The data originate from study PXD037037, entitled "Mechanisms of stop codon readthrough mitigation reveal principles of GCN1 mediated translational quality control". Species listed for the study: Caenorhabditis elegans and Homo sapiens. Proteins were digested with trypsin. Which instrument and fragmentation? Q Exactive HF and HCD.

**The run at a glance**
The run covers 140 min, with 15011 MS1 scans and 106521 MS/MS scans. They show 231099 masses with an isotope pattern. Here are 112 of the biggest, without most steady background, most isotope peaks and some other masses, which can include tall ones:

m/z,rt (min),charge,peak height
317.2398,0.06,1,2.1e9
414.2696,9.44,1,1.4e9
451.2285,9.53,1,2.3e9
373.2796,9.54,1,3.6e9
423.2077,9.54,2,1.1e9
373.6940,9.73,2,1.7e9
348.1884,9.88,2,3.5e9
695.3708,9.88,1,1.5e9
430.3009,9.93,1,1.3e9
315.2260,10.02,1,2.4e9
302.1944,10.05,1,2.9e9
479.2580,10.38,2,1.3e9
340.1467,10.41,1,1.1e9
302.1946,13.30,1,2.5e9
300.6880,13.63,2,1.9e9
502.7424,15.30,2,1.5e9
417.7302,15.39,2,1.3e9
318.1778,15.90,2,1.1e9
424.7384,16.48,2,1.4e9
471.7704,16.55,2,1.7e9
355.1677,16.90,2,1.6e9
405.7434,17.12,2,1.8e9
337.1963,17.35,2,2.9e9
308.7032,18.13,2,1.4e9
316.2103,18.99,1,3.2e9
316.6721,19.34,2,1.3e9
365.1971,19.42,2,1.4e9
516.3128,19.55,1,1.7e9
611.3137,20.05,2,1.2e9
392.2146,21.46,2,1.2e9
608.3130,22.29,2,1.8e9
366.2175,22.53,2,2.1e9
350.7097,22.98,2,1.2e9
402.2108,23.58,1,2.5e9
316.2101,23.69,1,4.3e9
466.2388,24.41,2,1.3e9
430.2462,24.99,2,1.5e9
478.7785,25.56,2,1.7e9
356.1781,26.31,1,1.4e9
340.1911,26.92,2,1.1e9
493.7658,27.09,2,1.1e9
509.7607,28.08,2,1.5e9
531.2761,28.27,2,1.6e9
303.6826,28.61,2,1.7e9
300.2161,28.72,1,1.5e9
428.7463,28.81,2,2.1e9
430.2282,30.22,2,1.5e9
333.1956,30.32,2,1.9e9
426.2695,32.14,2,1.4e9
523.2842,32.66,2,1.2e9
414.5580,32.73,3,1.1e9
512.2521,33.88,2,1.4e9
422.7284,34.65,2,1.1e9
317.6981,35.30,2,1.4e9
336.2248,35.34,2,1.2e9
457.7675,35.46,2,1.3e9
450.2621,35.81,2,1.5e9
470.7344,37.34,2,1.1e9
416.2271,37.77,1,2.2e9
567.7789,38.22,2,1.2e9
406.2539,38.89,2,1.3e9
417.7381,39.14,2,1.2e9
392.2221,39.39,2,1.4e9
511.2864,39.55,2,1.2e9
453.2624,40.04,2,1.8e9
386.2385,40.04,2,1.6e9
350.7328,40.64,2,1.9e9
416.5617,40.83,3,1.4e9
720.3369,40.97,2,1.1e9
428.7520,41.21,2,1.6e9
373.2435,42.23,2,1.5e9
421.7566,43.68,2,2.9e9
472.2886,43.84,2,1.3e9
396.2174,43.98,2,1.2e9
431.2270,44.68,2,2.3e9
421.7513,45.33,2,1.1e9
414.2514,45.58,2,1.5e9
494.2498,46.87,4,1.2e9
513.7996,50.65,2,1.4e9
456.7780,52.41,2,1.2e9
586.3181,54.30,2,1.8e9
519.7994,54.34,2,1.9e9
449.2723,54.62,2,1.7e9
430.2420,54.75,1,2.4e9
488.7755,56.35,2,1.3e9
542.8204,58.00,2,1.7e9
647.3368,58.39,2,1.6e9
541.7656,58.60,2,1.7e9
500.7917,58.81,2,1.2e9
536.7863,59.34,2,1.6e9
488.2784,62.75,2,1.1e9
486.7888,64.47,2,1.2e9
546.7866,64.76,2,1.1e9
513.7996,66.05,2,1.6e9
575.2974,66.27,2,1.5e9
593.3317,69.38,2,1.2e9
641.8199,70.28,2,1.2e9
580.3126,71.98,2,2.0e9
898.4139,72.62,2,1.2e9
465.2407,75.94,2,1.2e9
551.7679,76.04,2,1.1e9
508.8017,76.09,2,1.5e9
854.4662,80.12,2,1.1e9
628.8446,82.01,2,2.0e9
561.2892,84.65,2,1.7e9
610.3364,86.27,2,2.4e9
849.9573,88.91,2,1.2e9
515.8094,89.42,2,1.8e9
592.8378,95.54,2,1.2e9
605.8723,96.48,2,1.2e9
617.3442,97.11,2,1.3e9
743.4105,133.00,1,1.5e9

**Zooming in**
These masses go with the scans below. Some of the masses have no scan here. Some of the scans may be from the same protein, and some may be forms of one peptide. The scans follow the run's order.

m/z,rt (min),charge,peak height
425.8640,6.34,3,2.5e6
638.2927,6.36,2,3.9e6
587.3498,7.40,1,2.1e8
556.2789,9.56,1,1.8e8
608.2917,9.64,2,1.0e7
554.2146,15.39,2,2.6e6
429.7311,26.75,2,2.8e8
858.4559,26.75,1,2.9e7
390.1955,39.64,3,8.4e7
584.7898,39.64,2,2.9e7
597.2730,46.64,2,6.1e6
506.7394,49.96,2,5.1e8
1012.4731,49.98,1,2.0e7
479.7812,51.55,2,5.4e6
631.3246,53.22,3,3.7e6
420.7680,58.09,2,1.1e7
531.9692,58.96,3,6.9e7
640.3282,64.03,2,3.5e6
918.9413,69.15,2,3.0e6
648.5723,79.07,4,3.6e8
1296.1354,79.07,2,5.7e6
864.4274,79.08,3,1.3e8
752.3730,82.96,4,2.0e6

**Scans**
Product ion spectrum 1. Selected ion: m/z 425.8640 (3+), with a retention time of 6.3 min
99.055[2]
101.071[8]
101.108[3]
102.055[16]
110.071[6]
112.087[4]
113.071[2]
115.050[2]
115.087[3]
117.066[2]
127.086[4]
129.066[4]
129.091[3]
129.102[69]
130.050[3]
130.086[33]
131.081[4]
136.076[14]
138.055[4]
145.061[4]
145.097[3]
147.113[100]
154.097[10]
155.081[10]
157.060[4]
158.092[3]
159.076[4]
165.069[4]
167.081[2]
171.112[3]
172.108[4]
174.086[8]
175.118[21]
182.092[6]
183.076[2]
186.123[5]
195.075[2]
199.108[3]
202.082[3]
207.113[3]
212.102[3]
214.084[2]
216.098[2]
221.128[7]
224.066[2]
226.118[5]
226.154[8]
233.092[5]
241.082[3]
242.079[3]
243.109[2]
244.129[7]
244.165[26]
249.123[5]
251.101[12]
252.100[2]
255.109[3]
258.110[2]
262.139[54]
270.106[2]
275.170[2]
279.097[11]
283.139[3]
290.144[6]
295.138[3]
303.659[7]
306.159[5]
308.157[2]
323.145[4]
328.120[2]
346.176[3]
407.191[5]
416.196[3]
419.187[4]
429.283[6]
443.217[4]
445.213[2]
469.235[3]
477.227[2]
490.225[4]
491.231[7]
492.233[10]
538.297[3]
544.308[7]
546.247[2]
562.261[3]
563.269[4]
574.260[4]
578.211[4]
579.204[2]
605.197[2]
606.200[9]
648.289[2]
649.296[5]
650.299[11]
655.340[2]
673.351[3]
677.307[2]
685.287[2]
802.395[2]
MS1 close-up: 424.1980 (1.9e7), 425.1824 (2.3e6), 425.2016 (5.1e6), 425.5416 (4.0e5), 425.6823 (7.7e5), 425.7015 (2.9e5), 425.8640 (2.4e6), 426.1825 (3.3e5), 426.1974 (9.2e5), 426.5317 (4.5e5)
Match: NSGSQEEDGKPK
How sure: firm, 99%
Source protein: Zinc finger CCCH domain-containing protein 8 (ZC3H8, Q8N5P1, Homo sapiens)
Peak annotations: 147.113 y1+, 244.165 y2+, 429.283 y4+, 544.308 y5+, 673.351 y6+, 802.395 y7+, 202.082 b2+, 129.102 y1-H2O+, 130.086 y1-NH3+, 226.154 y2-H2O+, 655.340 y6-H2O+, 242.079 b3-NH3+, 174.086 a2+, 101.071 Imm-Q, 101.108 Imm-K, 102.055 Imm-E

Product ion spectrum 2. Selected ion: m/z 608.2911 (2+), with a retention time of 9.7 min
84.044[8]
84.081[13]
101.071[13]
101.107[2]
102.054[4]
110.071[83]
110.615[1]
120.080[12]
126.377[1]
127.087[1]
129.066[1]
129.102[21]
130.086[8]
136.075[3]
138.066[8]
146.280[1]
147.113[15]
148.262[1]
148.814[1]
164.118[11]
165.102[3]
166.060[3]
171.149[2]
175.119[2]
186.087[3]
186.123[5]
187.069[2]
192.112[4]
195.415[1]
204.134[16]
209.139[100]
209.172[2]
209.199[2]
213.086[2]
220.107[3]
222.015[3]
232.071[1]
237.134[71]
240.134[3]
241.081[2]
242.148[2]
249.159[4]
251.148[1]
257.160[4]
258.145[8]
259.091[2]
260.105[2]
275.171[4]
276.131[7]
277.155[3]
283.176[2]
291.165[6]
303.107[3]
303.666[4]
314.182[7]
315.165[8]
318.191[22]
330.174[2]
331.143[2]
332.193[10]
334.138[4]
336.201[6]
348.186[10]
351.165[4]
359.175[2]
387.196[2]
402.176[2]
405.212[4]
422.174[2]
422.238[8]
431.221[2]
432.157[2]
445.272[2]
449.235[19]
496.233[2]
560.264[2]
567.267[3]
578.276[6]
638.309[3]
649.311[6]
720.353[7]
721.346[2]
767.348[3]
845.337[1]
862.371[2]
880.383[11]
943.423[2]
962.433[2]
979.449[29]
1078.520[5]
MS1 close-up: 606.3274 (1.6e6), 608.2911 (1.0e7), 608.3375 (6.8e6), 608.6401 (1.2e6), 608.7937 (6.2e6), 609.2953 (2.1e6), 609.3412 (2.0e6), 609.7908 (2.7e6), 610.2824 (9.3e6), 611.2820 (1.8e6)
Match: HVVC[Carbamidomethyl]AAETGSGK
How sure: firm, 99%
Source protein: Probable ATP-dependent RNA helicase DDX28 (DDX28, Q9NUL7, Homo sapiens)
Peak annotations: 147.113 y1+, 204.134 y2+, 291.165 y3+, 348.186 y4+, 449.235 y5+, 578.276 y6+, 649.311 y7+, 720.353 y8+, 880.383 y9+, 979.449 y10+, 1078.520 y11+, 237.134 b2+, 336.201 b3+, 496.233 b4+, 567.267 b5+, 638.309 b6+, 767.348 b7+, 129.102 y1-H2O+, 130.086 y1-NH3+, 186.123 y2-H2O+, 330.174 y4-H2O+, 431.221 y5-H2O+, 560.264 y6-H2O+, 862.371 y9-H2O+, 962.433 y10-NH3+, 318.191 b3-H2O+, 209.139 a2+, 260.105 internal-VC[Carbamidomethyl], 331.143 internal-VC[Carbamidomethyl]A, 359.175 internal-VVC[Carbamidomethyl], 432.157 internal-C[Carbamidomethyl]AAE, 84.044 Imm-E-H2O, 84.081 Imm-K-NH3, 101.107 Imm-K, 102.054 Imm-E, 110.071 Imm-H

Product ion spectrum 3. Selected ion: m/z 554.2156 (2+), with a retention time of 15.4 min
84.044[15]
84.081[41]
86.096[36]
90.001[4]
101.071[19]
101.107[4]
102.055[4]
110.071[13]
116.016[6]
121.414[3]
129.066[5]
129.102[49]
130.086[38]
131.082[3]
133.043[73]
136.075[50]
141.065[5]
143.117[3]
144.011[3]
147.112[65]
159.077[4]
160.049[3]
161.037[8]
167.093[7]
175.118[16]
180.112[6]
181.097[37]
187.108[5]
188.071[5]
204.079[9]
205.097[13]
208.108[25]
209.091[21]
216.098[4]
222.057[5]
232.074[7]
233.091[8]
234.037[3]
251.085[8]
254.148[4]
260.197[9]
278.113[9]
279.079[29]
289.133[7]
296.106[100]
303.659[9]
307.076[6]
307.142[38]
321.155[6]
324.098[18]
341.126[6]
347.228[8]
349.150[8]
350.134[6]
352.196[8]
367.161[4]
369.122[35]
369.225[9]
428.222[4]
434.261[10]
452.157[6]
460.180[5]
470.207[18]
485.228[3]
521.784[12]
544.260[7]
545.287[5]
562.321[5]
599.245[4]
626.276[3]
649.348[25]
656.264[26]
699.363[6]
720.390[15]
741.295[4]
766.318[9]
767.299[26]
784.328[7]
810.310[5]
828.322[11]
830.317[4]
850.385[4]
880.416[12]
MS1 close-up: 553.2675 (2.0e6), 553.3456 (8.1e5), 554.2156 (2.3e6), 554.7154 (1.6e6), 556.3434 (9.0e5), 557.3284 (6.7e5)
Match: C[Carbamidomethyl]YQGEYC[Carbamidomethyl]K
How sure: firm, 99%
Source protein: Zinc finger CCCH domain-containing protein 8 (ZC3H8, Q8N5P1, Homo sapiens)
Peak annotations: 147.112 y1+, 307.142 y2+, 470.207 y3+, 599.245 y4+, 656.264 y5+, 784.328 y6+, 324.098 b2+, 452.157 b3+, 129.102 y1-H2O+, 130.086 y1-NH3+, 289.133 y2-H2O+, 766.318 y6-H2O+, 767.299 y6-NH3+, 133.043 a1+, 296.106 a2+, 349.150 internal-YQG, 350.134 internal-GEY, 84.044 Imm-E-H2O, 84.081 Imm-K-NH3, 101.071 Imm-Q, 101.107 Imm-K, 102.055 Imm-E, 136.075 Imm-Y

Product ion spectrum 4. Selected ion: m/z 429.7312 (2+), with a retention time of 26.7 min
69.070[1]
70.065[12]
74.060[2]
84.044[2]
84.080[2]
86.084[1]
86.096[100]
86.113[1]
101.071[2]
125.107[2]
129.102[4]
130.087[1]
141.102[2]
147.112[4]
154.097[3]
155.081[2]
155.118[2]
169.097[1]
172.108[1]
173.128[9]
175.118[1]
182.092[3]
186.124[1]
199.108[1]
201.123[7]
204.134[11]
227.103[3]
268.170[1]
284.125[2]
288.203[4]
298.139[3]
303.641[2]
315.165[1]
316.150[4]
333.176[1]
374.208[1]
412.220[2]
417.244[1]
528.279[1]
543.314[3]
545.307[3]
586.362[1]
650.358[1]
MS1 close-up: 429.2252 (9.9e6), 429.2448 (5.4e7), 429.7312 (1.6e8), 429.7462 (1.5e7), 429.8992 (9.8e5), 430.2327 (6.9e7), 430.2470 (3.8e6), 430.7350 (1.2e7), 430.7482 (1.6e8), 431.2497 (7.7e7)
Match: LSDIPEGK
How sure: firm, 98%
Source protein: Cytochrome b-c1 complex subunit Rieske, mitochondrial (UQCRFS1, P47985, Homo sapiens) (or a close relative)
Peak annotations: 147.112 y1+, 204.134 y2+, 333.176 y3+, 543.314 y5+, 201.123 b2+, 316.150 b3+, 129.102 y1-H2O+, 130.087 y1-NH3+, 186.124 y2-H2O+, 315.165 y3-H2O+, 412.220 y4-H2O+, 298.139 b3-H2O+, 173.128 a2+, 199.108 internal-PE-CO, 227.103 internal-PE, 284.125 internal-PEG, 70.065 Imm-P, 84.044 Imm-E-H2O, 84.080 Imm-K-NH3, 86.096 Imm-L/I

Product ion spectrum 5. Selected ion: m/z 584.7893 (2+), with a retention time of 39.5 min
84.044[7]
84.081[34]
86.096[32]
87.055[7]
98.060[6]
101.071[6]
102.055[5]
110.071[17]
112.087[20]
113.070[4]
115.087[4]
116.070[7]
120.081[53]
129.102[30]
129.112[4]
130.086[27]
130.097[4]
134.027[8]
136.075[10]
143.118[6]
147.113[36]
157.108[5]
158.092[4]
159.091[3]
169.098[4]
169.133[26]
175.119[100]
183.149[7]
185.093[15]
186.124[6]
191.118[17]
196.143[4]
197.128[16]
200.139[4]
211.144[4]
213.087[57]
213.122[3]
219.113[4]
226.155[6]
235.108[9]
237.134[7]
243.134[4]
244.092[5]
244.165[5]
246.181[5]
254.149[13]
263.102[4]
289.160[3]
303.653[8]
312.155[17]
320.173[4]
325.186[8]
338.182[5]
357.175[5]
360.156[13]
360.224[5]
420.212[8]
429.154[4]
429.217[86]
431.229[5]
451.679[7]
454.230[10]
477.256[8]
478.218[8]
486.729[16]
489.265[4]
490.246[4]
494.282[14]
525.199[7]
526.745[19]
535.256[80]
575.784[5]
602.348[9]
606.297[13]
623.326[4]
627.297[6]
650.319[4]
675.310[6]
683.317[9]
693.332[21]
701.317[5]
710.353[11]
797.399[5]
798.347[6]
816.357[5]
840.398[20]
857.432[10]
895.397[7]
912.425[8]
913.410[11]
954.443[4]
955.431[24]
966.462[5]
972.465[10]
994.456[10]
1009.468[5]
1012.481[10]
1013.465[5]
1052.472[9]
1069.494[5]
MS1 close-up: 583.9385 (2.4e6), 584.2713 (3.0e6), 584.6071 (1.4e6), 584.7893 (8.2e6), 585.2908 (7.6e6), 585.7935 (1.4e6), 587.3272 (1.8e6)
Match: VPDFSEYRR
How sure: firm, 99%
Source protein: Cytochrome b-c1 complex subunit Rieske, mitochondrial (UQCRFS1, P47985, Homo sapiens) (or a close relative)
Peak annotations: 175.119 y1+, 494.282 y3+, 623.326 y4+, 710.353 y5+, 857.432 y6+, 429.217 y6++, 486.729 y7++, 1069.494 y8+, 535.256 y8++, 197.128 b2+, 312.155 b3+, 994.456 b8+, 157.108 y1-H2O+, 158.092 y1-NH3+, 477.256 y3-NH3+, 606.297 y4-NH3+, 303.653 y4-NH3++, 693.332 y5-NH3+, 840.398 y6-NH3+, 420.212 y6-H2O++, 954.443 y7-H2O+, 955.431 y7-NH3+, 478.218 y7-NH3++, 1052.472 y8-NH3+, 526.745 y8-NH3++, 169.133 a2+, 966.462 a8+, 575.784 precursor-H2O++, 185.093 internal-PD-CO, 213.087 internal-PD, 235.108 internal-FS, 263.102 internal-DF, 320.173 internal-YR, 360.156 internal-PDF, 84.044 Imm-E-H2O, 102.055 Imm-E, 112.087 Imm-R-NH3, 120.081 Imm-F, 129.112 Imm-R, 136.075 Imm-Y

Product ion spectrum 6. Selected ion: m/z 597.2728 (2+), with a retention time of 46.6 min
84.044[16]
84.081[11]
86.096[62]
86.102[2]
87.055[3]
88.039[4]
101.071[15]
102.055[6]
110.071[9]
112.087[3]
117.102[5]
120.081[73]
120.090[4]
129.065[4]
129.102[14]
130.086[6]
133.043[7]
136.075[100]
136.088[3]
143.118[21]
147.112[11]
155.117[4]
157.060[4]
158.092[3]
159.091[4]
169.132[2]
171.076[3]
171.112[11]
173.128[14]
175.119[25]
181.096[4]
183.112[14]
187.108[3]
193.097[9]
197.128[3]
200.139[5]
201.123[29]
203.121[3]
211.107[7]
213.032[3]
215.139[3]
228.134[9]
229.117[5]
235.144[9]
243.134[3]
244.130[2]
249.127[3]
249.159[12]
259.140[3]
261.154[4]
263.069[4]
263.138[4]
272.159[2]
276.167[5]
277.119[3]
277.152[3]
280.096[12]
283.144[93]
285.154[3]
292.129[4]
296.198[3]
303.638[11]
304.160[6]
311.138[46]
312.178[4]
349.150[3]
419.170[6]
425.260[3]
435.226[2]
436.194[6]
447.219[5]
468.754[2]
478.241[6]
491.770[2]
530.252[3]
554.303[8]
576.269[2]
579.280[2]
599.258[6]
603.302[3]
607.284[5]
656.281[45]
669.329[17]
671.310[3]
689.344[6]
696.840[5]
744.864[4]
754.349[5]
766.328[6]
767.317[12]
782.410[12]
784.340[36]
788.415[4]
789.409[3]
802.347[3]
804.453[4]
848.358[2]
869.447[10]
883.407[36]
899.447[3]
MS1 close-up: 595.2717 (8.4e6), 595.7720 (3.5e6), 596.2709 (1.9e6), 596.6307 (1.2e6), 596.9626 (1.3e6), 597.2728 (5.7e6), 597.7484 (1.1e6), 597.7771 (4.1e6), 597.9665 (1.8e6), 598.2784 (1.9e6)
Match: FYVQGYC[Carbamidomethyl]TR
How sure: firm, 99%
Source protein: Zinc finger CCCH domain-containing protein 8 (ZC3H8, Q8N5P1, Homo sapiens)
Peak annotations: 175.119 y1+, 276.167 y2+, 436.194 y3+, 599.258 y4+, 656.281 y5+, 784.340 y6+, 883.407 y7+, 311.138 b2+, 158.092 y1-NH3+, 259.140 y2-NH3+, 419.170 y3-NH3+, 766.328 y6-H2O+, 767.317 y6-NH3+, 283.144 a2+, 200.139 internal-VQ-CO, 228.134 internal-VQ, 235.144 internal-YV-CO, 263.138 internal-YV, 285.154 internal-VQG, 349.150 internal-QGY, 84.044 Imm-Q-NH3, 101.071 Imm-Q, 112.087 Imm-R-NH3, 120.081 Imm-F, 133.043 Imm-C(cam), 136.075 Imm-Y

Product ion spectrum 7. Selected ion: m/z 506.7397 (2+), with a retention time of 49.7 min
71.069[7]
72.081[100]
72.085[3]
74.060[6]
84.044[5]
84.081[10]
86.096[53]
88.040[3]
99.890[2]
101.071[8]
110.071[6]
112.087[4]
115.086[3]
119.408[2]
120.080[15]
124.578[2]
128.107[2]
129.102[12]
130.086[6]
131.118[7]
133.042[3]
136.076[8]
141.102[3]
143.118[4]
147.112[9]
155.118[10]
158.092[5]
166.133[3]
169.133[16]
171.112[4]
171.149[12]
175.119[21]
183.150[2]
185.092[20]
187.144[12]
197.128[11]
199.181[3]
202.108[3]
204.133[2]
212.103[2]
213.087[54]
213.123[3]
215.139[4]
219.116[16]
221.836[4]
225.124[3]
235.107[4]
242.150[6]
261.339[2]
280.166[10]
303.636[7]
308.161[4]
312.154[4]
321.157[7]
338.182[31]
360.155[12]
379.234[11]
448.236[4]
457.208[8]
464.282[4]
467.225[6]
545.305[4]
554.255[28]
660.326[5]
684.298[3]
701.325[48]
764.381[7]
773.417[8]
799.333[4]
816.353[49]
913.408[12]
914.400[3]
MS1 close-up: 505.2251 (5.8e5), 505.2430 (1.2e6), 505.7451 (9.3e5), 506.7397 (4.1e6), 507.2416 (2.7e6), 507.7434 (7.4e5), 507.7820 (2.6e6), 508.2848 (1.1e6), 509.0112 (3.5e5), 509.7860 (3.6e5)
Relative to scan 5, the neutral mass is about 156.10 Da lighter. Shared peaks include that scan's b2+, b3+ and y1+. Shifted by that mass: scan 5's y3+ to 338.182 (y2+ here), y4+ to 467.225 (y3+ here), y5+ to 554.255 (y4+ here), y6+ to 701.325 (y5+ here), y8+ to 913.408 (y7+ here).
Match: VPDFSEYR
How sure: firm, 99%
Source protein: Cytochrome b-c1 complex subunit Rieske, mitochondrial (UQCRFS1, P47985, Homo sapiens) (or a close relative)
Peak annotations: 175.119 y1+, 338.182 y2+, 467.225 y3+, 554.255 y4+, 701.325 y5+, 816.353 y6+, 913.408 y7+, 457.208 y7++, 197.128 b2+, 312.154 b3+, 158.092 y1-NH3+, 321.157 y2-NH3+, 684.298 y5-NH3+, 799.333 y6-NH3+, 169.133 a2+, 185.092 internal-PD-CO, 213.087 internal-PD, 235.107 internal-FS, 360.155 internal-PDF, 72.081 Imm-V, 84.044 Imm-E-H2O, 88.040 Imm-D, 112.087 Imm-R-NH3, 120.080 Imm-F, 136.076 Imm-Y

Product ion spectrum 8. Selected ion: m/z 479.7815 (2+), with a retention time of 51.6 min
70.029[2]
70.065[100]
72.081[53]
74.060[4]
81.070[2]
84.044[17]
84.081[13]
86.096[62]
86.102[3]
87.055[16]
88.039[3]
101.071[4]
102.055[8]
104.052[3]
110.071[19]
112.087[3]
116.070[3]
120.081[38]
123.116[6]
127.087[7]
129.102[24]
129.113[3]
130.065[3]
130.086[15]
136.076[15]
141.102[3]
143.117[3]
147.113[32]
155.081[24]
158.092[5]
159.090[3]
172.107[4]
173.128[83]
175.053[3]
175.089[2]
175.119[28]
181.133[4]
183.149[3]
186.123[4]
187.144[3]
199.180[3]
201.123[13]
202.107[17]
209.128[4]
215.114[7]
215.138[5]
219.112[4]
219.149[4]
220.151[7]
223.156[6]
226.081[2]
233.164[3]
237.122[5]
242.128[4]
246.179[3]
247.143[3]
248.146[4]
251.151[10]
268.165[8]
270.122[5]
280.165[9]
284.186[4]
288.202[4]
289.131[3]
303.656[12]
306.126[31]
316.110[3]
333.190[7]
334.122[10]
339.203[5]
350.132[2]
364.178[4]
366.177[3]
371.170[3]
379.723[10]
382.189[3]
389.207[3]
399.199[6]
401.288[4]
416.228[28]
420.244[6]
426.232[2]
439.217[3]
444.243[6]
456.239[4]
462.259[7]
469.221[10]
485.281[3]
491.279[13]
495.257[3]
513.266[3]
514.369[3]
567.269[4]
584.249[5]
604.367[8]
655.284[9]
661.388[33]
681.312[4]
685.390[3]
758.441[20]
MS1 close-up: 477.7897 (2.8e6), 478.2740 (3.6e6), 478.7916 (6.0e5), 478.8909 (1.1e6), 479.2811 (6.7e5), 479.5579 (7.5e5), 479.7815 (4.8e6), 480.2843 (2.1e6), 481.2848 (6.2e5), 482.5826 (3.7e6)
Match: SLPGLASSVK
How sure: firm, 99%
Source protein: Probable ATP-dependent RNA helicase DDX28 (DDX28, Q9NUL7, Homo sapiens)
Peak annotations: 147.113 y1+, 246.179 y2+, 420.244 y4+, 491.279 y5+, 604.367 y6+, 661.388 y7+, 758.441 y8+, 379.723 y8++, 201.123 b2+, 129.102 y1-H2O+, 130.086 y1-NH3+, 280.165 b3-H2O+, 173.128 a2+, 127.087 internal-PG-CO, 155.081 internal-PG, 268.165 internal-LPG, 339.203 internal-PGLA, 426.232 internal-PGLAS, 513.266 internal-PGLASS, 70.065 Imm-P, 72.081 Imm-V, 84.081 Imm-K-NH3, 86.096 Imm-L/I
Another precursor seems to contribute: HIMGQNVADYMR (3+, m/z 478.89): 175.119 y1+, 251.151 b2+, 382.189 b3+, 469.221 y3+, 567.269 b5+, 584.249 y4+, 655.284 y5+, 681.312 b6+

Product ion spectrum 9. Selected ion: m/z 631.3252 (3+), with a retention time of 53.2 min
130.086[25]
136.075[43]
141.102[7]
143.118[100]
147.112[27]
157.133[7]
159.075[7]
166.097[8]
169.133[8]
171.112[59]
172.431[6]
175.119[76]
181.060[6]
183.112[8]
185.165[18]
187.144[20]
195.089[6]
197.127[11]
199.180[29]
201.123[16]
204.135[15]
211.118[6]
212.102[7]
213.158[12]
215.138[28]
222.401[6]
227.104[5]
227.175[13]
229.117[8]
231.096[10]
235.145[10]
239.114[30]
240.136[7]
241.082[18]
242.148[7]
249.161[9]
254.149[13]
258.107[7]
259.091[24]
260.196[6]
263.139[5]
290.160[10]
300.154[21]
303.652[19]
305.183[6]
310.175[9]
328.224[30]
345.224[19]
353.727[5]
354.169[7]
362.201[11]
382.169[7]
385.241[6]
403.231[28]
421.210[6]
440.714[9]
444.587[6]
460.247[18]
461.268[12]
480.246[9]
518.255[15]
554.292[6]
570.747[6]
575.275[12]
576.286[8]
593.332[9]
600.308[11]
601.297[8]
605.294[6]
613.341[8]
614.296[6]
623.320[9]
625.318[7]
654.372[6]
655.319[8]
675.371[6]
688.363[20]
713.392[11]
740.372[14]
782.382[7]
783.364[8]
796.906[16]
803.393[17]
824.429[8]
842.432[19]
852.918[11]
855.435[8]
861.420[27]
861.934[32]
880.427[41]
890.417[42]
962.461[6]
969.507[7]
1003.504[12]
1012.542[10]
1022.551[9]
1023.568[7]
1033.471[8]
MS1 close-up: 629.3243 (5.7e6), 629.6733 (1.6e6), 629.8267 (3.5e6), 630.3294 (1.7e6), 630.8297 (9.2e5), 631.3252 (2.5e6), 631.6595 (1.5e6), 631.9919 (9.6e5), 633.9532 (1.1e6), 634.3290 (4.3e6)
Match: AVELSQLRDPQHDLDR
How sure: firm, 99%
Source protein: Cytochrome b-c1 complex subunit Rieske, mitochondrial (UQCRFS1, P47985, Homo sapiens) (or a close relative)
Peak annotations: 175.119 y1+, 403.231 y3+, 518.255 y4+, 655.319 y5+, 783.364 y6+, 880.427 y7+, 440.714 y7++, 576.286 y9++, 740.372 y12++, 796.906 y13++, 861.420 y14++, 171.112 b2+, 300.154 b3+, 1012.542 b9+, 852.918 y14-NH3++, 143.118 a2+, 625.318 precursor-H2O+++

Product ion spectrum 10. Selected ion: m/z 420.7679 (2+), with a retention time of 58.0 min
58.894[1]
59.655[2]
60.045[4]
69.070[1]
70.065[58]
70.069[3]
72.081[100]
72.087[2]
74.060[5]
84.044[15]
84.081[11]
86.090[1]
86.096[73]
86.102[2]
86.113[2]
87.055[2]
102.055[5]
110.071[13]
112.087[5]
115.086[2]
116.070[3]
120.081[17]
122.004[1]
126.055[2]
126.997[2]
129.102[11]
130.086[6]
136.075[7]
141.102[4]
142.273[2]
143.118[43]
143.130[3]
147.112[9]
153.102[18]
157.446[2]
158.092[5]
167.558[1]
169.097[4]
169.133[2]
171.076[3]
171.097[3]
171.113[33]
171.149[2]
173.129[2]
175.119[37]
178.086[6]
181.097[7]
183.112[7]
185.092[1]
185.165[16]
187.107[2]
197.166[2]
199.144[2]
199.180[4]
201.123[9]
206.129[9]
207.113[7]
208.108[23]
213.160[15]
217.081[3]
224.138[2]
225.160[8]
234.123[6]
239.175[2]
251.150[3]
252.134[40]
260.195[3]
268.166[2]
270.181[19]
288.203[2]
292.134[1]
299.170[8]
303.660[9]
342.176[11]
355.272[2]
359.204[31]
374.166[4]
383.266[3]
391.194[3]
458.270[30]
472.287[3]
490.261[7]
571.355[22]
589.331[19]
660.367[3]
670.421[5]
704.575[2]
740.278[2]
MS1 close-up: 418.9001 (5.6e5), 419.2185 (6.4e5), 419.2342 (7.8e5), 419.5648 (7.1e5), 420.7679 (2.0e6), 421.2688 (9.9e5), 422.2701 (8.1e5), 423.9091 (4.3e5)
Match: GLVLVPSR
How sure: good, 95%
Source protein: Probable ATP-dependent RNA helicase DDX28 (DDX28, Q9NUL7, Homo sapiens)
Peak annotations: 175.119 y1+, 359.204 y3+, 458.270 y4+, 571.355 y5+, 670.421 y6+, 171.113 b2+, 270.181 b3+, 383.266 b4+, 158.092 y1-NH3+, 342.176 y3-NH3+, 153.102 b2-H2O+, 143.118 a2+, 355.272 a4+, 185.092 internal-PS, 185.165 internal-LV-CO, 213.160 internal-LV, 60.045 Imm-S, 70.065 Imm-P, 72.081 Imm-V, 86.096 Imm-L/I, 112.087 Imm-R-NH3

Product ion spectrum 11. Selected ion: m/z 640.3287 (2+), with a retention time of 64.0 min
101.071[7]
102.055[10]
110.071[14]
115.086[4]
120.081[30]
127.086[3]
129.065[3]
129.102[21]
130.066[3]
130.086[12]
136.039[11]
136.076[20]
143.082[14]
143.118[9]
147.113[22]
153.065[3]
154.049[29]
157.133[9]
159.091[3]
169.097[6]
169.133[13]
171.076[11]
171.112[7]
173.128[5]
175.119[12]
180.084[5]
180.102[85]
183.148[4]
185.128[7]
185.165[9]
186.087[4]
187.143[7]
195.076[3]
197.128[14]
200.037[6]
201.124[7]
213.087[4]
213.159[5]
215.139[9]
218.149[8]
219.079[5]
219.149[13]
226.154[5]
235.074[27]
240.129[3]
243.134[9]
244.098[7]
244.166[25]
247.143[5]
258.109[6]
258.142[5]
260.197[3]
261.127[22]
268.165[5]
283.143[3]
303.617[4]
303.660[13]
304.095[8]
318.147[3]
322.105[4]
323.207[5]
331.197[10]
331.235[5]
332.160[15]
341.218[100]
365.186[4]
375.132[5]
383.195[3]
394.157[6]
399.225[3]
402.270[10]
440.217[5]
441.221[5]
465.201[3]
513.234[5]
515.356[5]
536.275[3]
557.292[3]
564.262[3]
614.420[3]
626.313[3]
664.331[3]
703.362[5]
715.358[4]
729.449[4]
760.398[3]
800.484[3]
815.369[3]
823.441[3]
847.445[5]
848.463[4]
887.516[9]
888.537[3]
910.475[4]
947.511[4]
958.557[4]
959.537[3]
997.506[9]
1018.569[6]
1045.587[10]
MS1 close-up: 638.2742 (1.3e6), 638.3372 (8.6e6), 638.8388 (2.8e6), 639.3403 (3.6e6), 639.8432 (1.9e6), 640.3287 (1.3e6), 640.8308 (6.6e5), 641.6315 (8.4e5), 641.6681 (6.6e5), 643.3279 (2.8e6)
Match: SM[Oxidation]SASADVLALAK
How sure: firm, 99%
Source protein: Cytochrome b-c1 complex subunit Rieske, mitochondrial (UQCRFS1, P47985, Homo sapiens) (or a close relative)
Peak annotations: 147.113 y1+, 218.149 y2+, 331.235 y3+, 402.270 y4+, 515.356 y5+, 614.420 y6+, 729.449 y7+, 800.484 y8+, 887.516 y9+, 958.557 y10+, 1045.587 y11+, 235.074 b2+, 322.105 b3+, 129.102 y1-H2O+, 130.086 y1-NH3+, 201.124 y2-NH3+, 171.076 b2-CH4SO+, 258.109 b3-CH4SO+, 304.095 b3-H2O+, 375.132 b4-H2O+

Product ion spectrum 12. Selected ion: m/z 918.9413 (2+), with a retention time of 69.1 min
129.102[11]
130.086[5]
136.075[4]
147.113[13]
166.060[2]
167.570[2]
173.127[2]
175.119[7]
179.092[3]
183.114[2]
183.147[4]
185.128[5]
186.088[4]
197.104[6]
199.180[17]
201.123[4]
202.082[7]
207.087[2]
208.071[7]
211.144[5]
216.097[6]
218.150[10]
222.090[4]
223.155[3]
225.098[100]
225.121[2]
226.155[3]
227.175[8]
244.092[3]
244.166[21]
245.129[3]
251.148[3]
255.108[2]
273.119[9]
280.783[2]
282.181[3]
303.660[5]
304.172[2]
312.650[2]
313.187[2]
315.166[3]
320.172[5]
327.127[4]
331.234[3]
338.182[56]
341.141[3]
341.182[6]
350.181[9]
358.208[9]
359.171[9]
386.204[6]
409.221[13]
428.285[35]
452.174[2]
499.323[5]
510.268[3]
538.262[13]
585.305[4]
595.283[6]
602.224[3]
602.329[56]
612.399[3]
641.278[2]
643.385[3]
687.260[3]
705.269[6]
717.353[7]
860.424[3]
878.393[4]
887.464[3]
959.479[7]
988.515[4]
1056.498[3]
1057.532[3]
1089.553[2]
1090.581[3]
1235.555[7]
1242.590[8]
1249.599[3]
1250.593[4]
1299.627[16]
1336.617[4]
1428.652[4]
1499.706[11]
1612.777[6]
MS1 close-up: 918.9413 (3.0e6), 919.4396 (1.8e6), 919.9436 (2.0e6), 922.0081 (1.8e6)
Match: SHIAEGPADLEDPFNPK
How sure: firm, 99%
Source protein: Probable ATP-dependent RNA helicase DDX28 (DDX28, Q9NUL7, Homo sapiens)
Peak annotations: 147.113 y1+, 244.166 y2+, 358.208 y3+, 602.329 y5+, 717.353 y6+, 959.479 y8+, 1242.590 y11+, 1299.627 y12+, 1428.652 y13+, 1499.706 y14+, 1612.777 y15+, 225.098 b2+, 338.182 b3+, 409.221 b4+, 538.262 b5+, 595.283 b6+, 878.393 b9+, 1235.555 b12+, 129.102 y1-H2O+, 130.086 y1-NH3+, 226.155 y2-H2O+, 341.182 y3-NH3+, 585.305 y5-NH3+, 1056.498 y9-H2O+, 207.087 b2-H2O+, 320.172 b3-H2O+, 197.104 a2+, 510.268 a5+, 185.128 internal-IA, 223.155 internal-HI-CO, 245.129 internal-PF, 251.148 internal-HI, 359.171 internal-PFN, 641.278 internal-PADLED

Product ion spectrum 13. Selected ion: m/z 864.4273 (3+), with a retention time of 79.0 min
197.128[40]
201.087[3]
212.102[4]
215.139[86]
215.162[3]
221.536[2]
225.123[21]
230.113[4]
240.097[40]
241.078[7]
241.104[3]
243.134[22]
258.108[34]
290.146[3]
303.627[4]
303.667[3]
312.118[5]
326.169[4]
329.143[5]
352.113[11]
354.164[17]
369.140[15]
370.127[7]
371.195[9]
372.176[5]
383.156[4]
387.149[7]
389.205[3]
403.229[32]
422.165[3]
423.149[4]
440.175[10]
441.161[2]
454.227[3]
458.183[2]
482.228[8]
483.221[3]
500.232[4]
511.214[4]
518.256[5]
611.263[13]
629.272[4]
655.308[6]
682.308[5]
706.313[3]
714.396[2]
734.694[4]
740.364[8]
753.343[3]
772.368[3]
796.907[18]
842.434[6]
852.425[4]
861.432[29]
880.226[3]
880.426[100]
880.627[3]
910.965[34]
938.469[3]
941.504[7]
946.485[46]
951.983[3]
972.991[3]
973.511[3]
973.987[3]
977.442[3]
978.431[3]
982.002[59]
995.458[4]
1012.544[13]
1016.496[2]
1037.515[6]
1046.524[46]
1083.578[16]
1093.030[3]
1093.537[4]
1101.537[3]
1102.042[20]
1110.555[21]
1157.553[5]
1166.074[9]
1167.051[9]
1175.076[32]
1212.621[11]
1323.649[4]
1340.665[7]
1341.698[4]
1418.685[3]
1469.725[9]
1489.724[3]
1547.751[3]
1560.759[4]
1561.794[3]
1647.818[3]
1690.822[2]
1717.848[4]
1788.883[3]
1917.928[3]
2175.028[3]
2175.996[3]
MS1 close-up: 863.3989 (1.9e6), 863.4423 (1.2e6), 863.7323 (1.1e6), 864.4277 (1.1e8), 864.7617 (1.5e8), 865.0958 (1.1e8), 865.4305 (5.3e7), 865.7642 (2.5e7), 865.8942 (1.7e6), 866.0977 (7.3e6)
Against scan 9, this peptide measures about 699.31 Da heavier. Shared peaks include scan 9's y3+, y4+, y7+, y12++, y13++ and y14++.
Match: EIEQEAAVELSQLRDPQHDLDR
How sure: firm, 99%
Source protein: Cytochrome b-c1 complex subunit Rieske, mitochondrial (UQCRFS1, P47985, Homo sapiens)
Peak annotations: 290.146 y2+, 403.229 y3+, 518.256 y4+, 880.426 y7+, 995.458 y8+, 740.364 y12++, 796.907 y13++, 861.432 y14++, 910.965 y15++, 946.485 y16++, 982.002 y17++, 1046.524 y18++, 1110.555 y19++, 1175.076 y20++, 243.134 b2+, 372.176 b3+, 500.232 b4+, 629.272 b5+, 1037.515 b18++, 977.442 y8-H2O+, 978.431 y8-NH3+, 972.991 y17-H2O++, 1102.042 y19-NH3++, 1166.074 y20-H2O++, 225.123 b2-H2O+, 354.164 b3-H2O+, 482.228 b4-H2O+, 611.263 b5-H2O+, 682.308 b6-H2O+, 753.343 b7-H2O+, 215.139 a2+, 201.087 internal-EA, 230.113 internal-EQ-CO, 240.097 internal-EQ-H2O, 258.108 internal-EQ, 329.143 internal-QEA, 369.140 internal-EQE-H2O, 371.195 internal-IEQ, 387.149 internal-EQE, 706.313 internal-PQHDLD

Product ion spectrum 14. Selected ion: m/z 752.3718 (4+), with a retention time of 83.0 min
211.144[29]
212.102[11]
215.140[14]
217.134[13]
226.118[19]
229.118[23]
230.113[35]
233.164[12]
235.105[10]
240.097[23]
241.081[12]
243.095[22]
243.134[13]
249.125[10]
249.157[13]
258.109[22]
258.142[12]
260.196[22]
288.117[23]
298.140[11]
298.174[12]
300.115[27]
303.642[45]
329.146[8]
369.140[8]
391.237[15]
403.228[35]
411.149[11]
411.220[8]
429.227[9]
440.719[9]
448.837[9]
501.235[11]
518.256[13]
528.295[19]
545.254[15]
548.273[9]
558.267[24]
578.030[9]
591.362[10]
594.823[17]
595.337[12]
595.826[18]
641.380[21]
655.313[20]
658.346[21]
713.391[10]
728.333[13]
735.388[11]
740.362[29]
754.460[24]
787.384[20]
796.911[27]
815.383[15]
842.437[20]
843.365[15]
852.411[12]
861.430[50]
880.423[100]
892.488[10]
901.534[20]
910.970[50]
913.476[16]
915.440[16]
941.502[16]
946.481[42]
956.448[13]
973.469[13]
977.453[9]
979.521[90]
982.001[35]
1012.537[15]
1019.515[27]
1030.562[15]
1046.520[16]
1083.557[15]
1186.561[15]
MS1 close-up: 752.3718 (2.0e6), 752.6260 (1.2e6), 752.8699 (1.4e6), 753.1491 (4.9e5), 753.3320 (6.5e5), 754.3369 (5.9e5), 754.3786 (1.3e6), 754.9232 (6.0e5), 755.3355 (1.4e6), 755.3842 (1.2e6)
Against scan 13, the neutral mass is about 415.20 Da heavier. The peaks in common include that scan's y7+, y12++, y13++, y14++, y15++, y16++, y17++ and y18++. Shifted by that mass: that scan's b2+ to 658.346 (b5+ here), b3+ to 787.384 (b6+ here), b4+ to 915.440 (b7+ here).
Match: TQK[Carboxymethyl]EIEQEAAVELSQLRDPQHDLDR
How sure: fair, 70%
Source protein: Cytochrome b-c1 complex subunit Rieske, mitochondrial (UQCRFS1, P47985, Homo sapiens), if the peptide is right
Peak annotations: 403.228 y3+, 518.256 y4+, 655.313 y5+, 880.423 y7+, 440.719 y7++, 740.362 y12++, 796.911 y13++, 861.430 y14++, 910.970 y15++, 946.481 y16++, 982.001 y17++, 1046.520 y18++, 230.113 b2+, 545.254 b4+, 658.346 b5+, 787.384 b6+, 915.440 b7+, 558.267 b9++, 1186.561 b10+, 501.235 y4-NH3+, 977.453 y8-H2O+, 212.102 b2-H2O+, 329.146 internal-QEA

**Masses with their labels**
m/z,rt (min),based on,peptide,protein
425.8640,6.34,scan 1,NSGSQEEDGKPK,ZC3H8
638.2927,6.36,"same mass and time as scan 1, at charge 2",NSGSQEEDGKPK,ZC3H8
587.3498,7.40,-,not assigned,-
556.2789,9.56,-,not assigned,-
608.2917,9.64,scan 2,HVVC[Carbamidomethyl]AAETGSGK,DDX28
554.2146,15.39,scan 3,C[Carbamidomethyl]YQGEYC[Carbamidomethyl]K,ZC3H8
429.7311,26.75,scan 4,LSDIPEGK,UQCRFS1 (or a close relative)
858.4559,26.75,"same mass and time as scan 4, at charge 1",LSDIPEGK,UQCRFS1 (or a close relative)
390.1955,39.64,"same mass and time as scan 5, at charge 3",VPDFSEYRR,UQCRFS1 (or a close relative)
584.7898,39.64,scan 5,VPDFSEYRR,UQCRFS1 (or a close relative)
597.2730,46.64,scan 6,FYVQGYC[Carbamidomethyl]TR,ZC3H8
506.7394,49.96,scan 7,VPDFSEYR,UQCRFS1 (or a close relative)
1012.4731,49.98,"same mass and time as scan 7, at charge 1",VPDFSEYR,UQCRFS1 (or a close relative)
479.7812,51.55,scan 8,SLPGLASSVK,DDX28
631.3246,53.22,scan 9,AVELSQLRDPQHDLDR,UQCRFS1 (or a close relative)
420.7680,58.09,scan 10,GLVLVPSR,DDX28
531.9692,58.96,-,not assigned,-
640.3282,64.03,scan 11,SM[Oxidation]SASADVLALAK,UQCRFS1 (or a close relative)
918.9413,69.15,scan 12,SHIAEGPADLEDPFNPK,DDX28
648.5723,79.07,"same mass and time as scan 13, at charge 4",EIEQEAAVELSQLRDPQHDLDR,UQCRFS1
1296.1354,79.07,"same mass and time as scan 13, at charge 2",EIEQEAAVELSQLRDPQHDLDR,UQCRFS1
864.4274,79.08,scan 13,EIEQEAAVELSQLRDPQHDLDR,UQCRFS1
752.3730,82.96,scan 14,TQK[Carboxymethyl]EIEQEAAVELSQLRDPQHDLDR (uncertain),"UQCRFS1, if the peptide is right"

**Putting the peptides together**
- Scans 1, 3 and 6: 3 peptides of Zinc finger CCCH domain-containing protein 8 (ZC3H8, Q8N5P1, Homo sapiens). These scans cover residues 162-173, 228-236 and 258-265 of its 291 residues.
- Scans 2, 8, 10 and 12: 4 peptides of Probable ATP-dependent RNA helicase DDX28 (DDX28, Q9NUL7, Homo sapiens). These scans cover residues 167-178, 206-213, 307-323 and 524-533 of its 540 residues.
- Scans 4, 5, 7, 9, 11 and 13: 6 peptides of Cytochrome b-c1 complex subunit Rieske, mitochondrial (UQCRFS1, P47985, Homo sapiens). These scans cover residues 85-93, 139-151, 156-163 and 183-204 of its 274 residues. 5 of the peptides could also come from a close relative. Scan 14 may belong here too.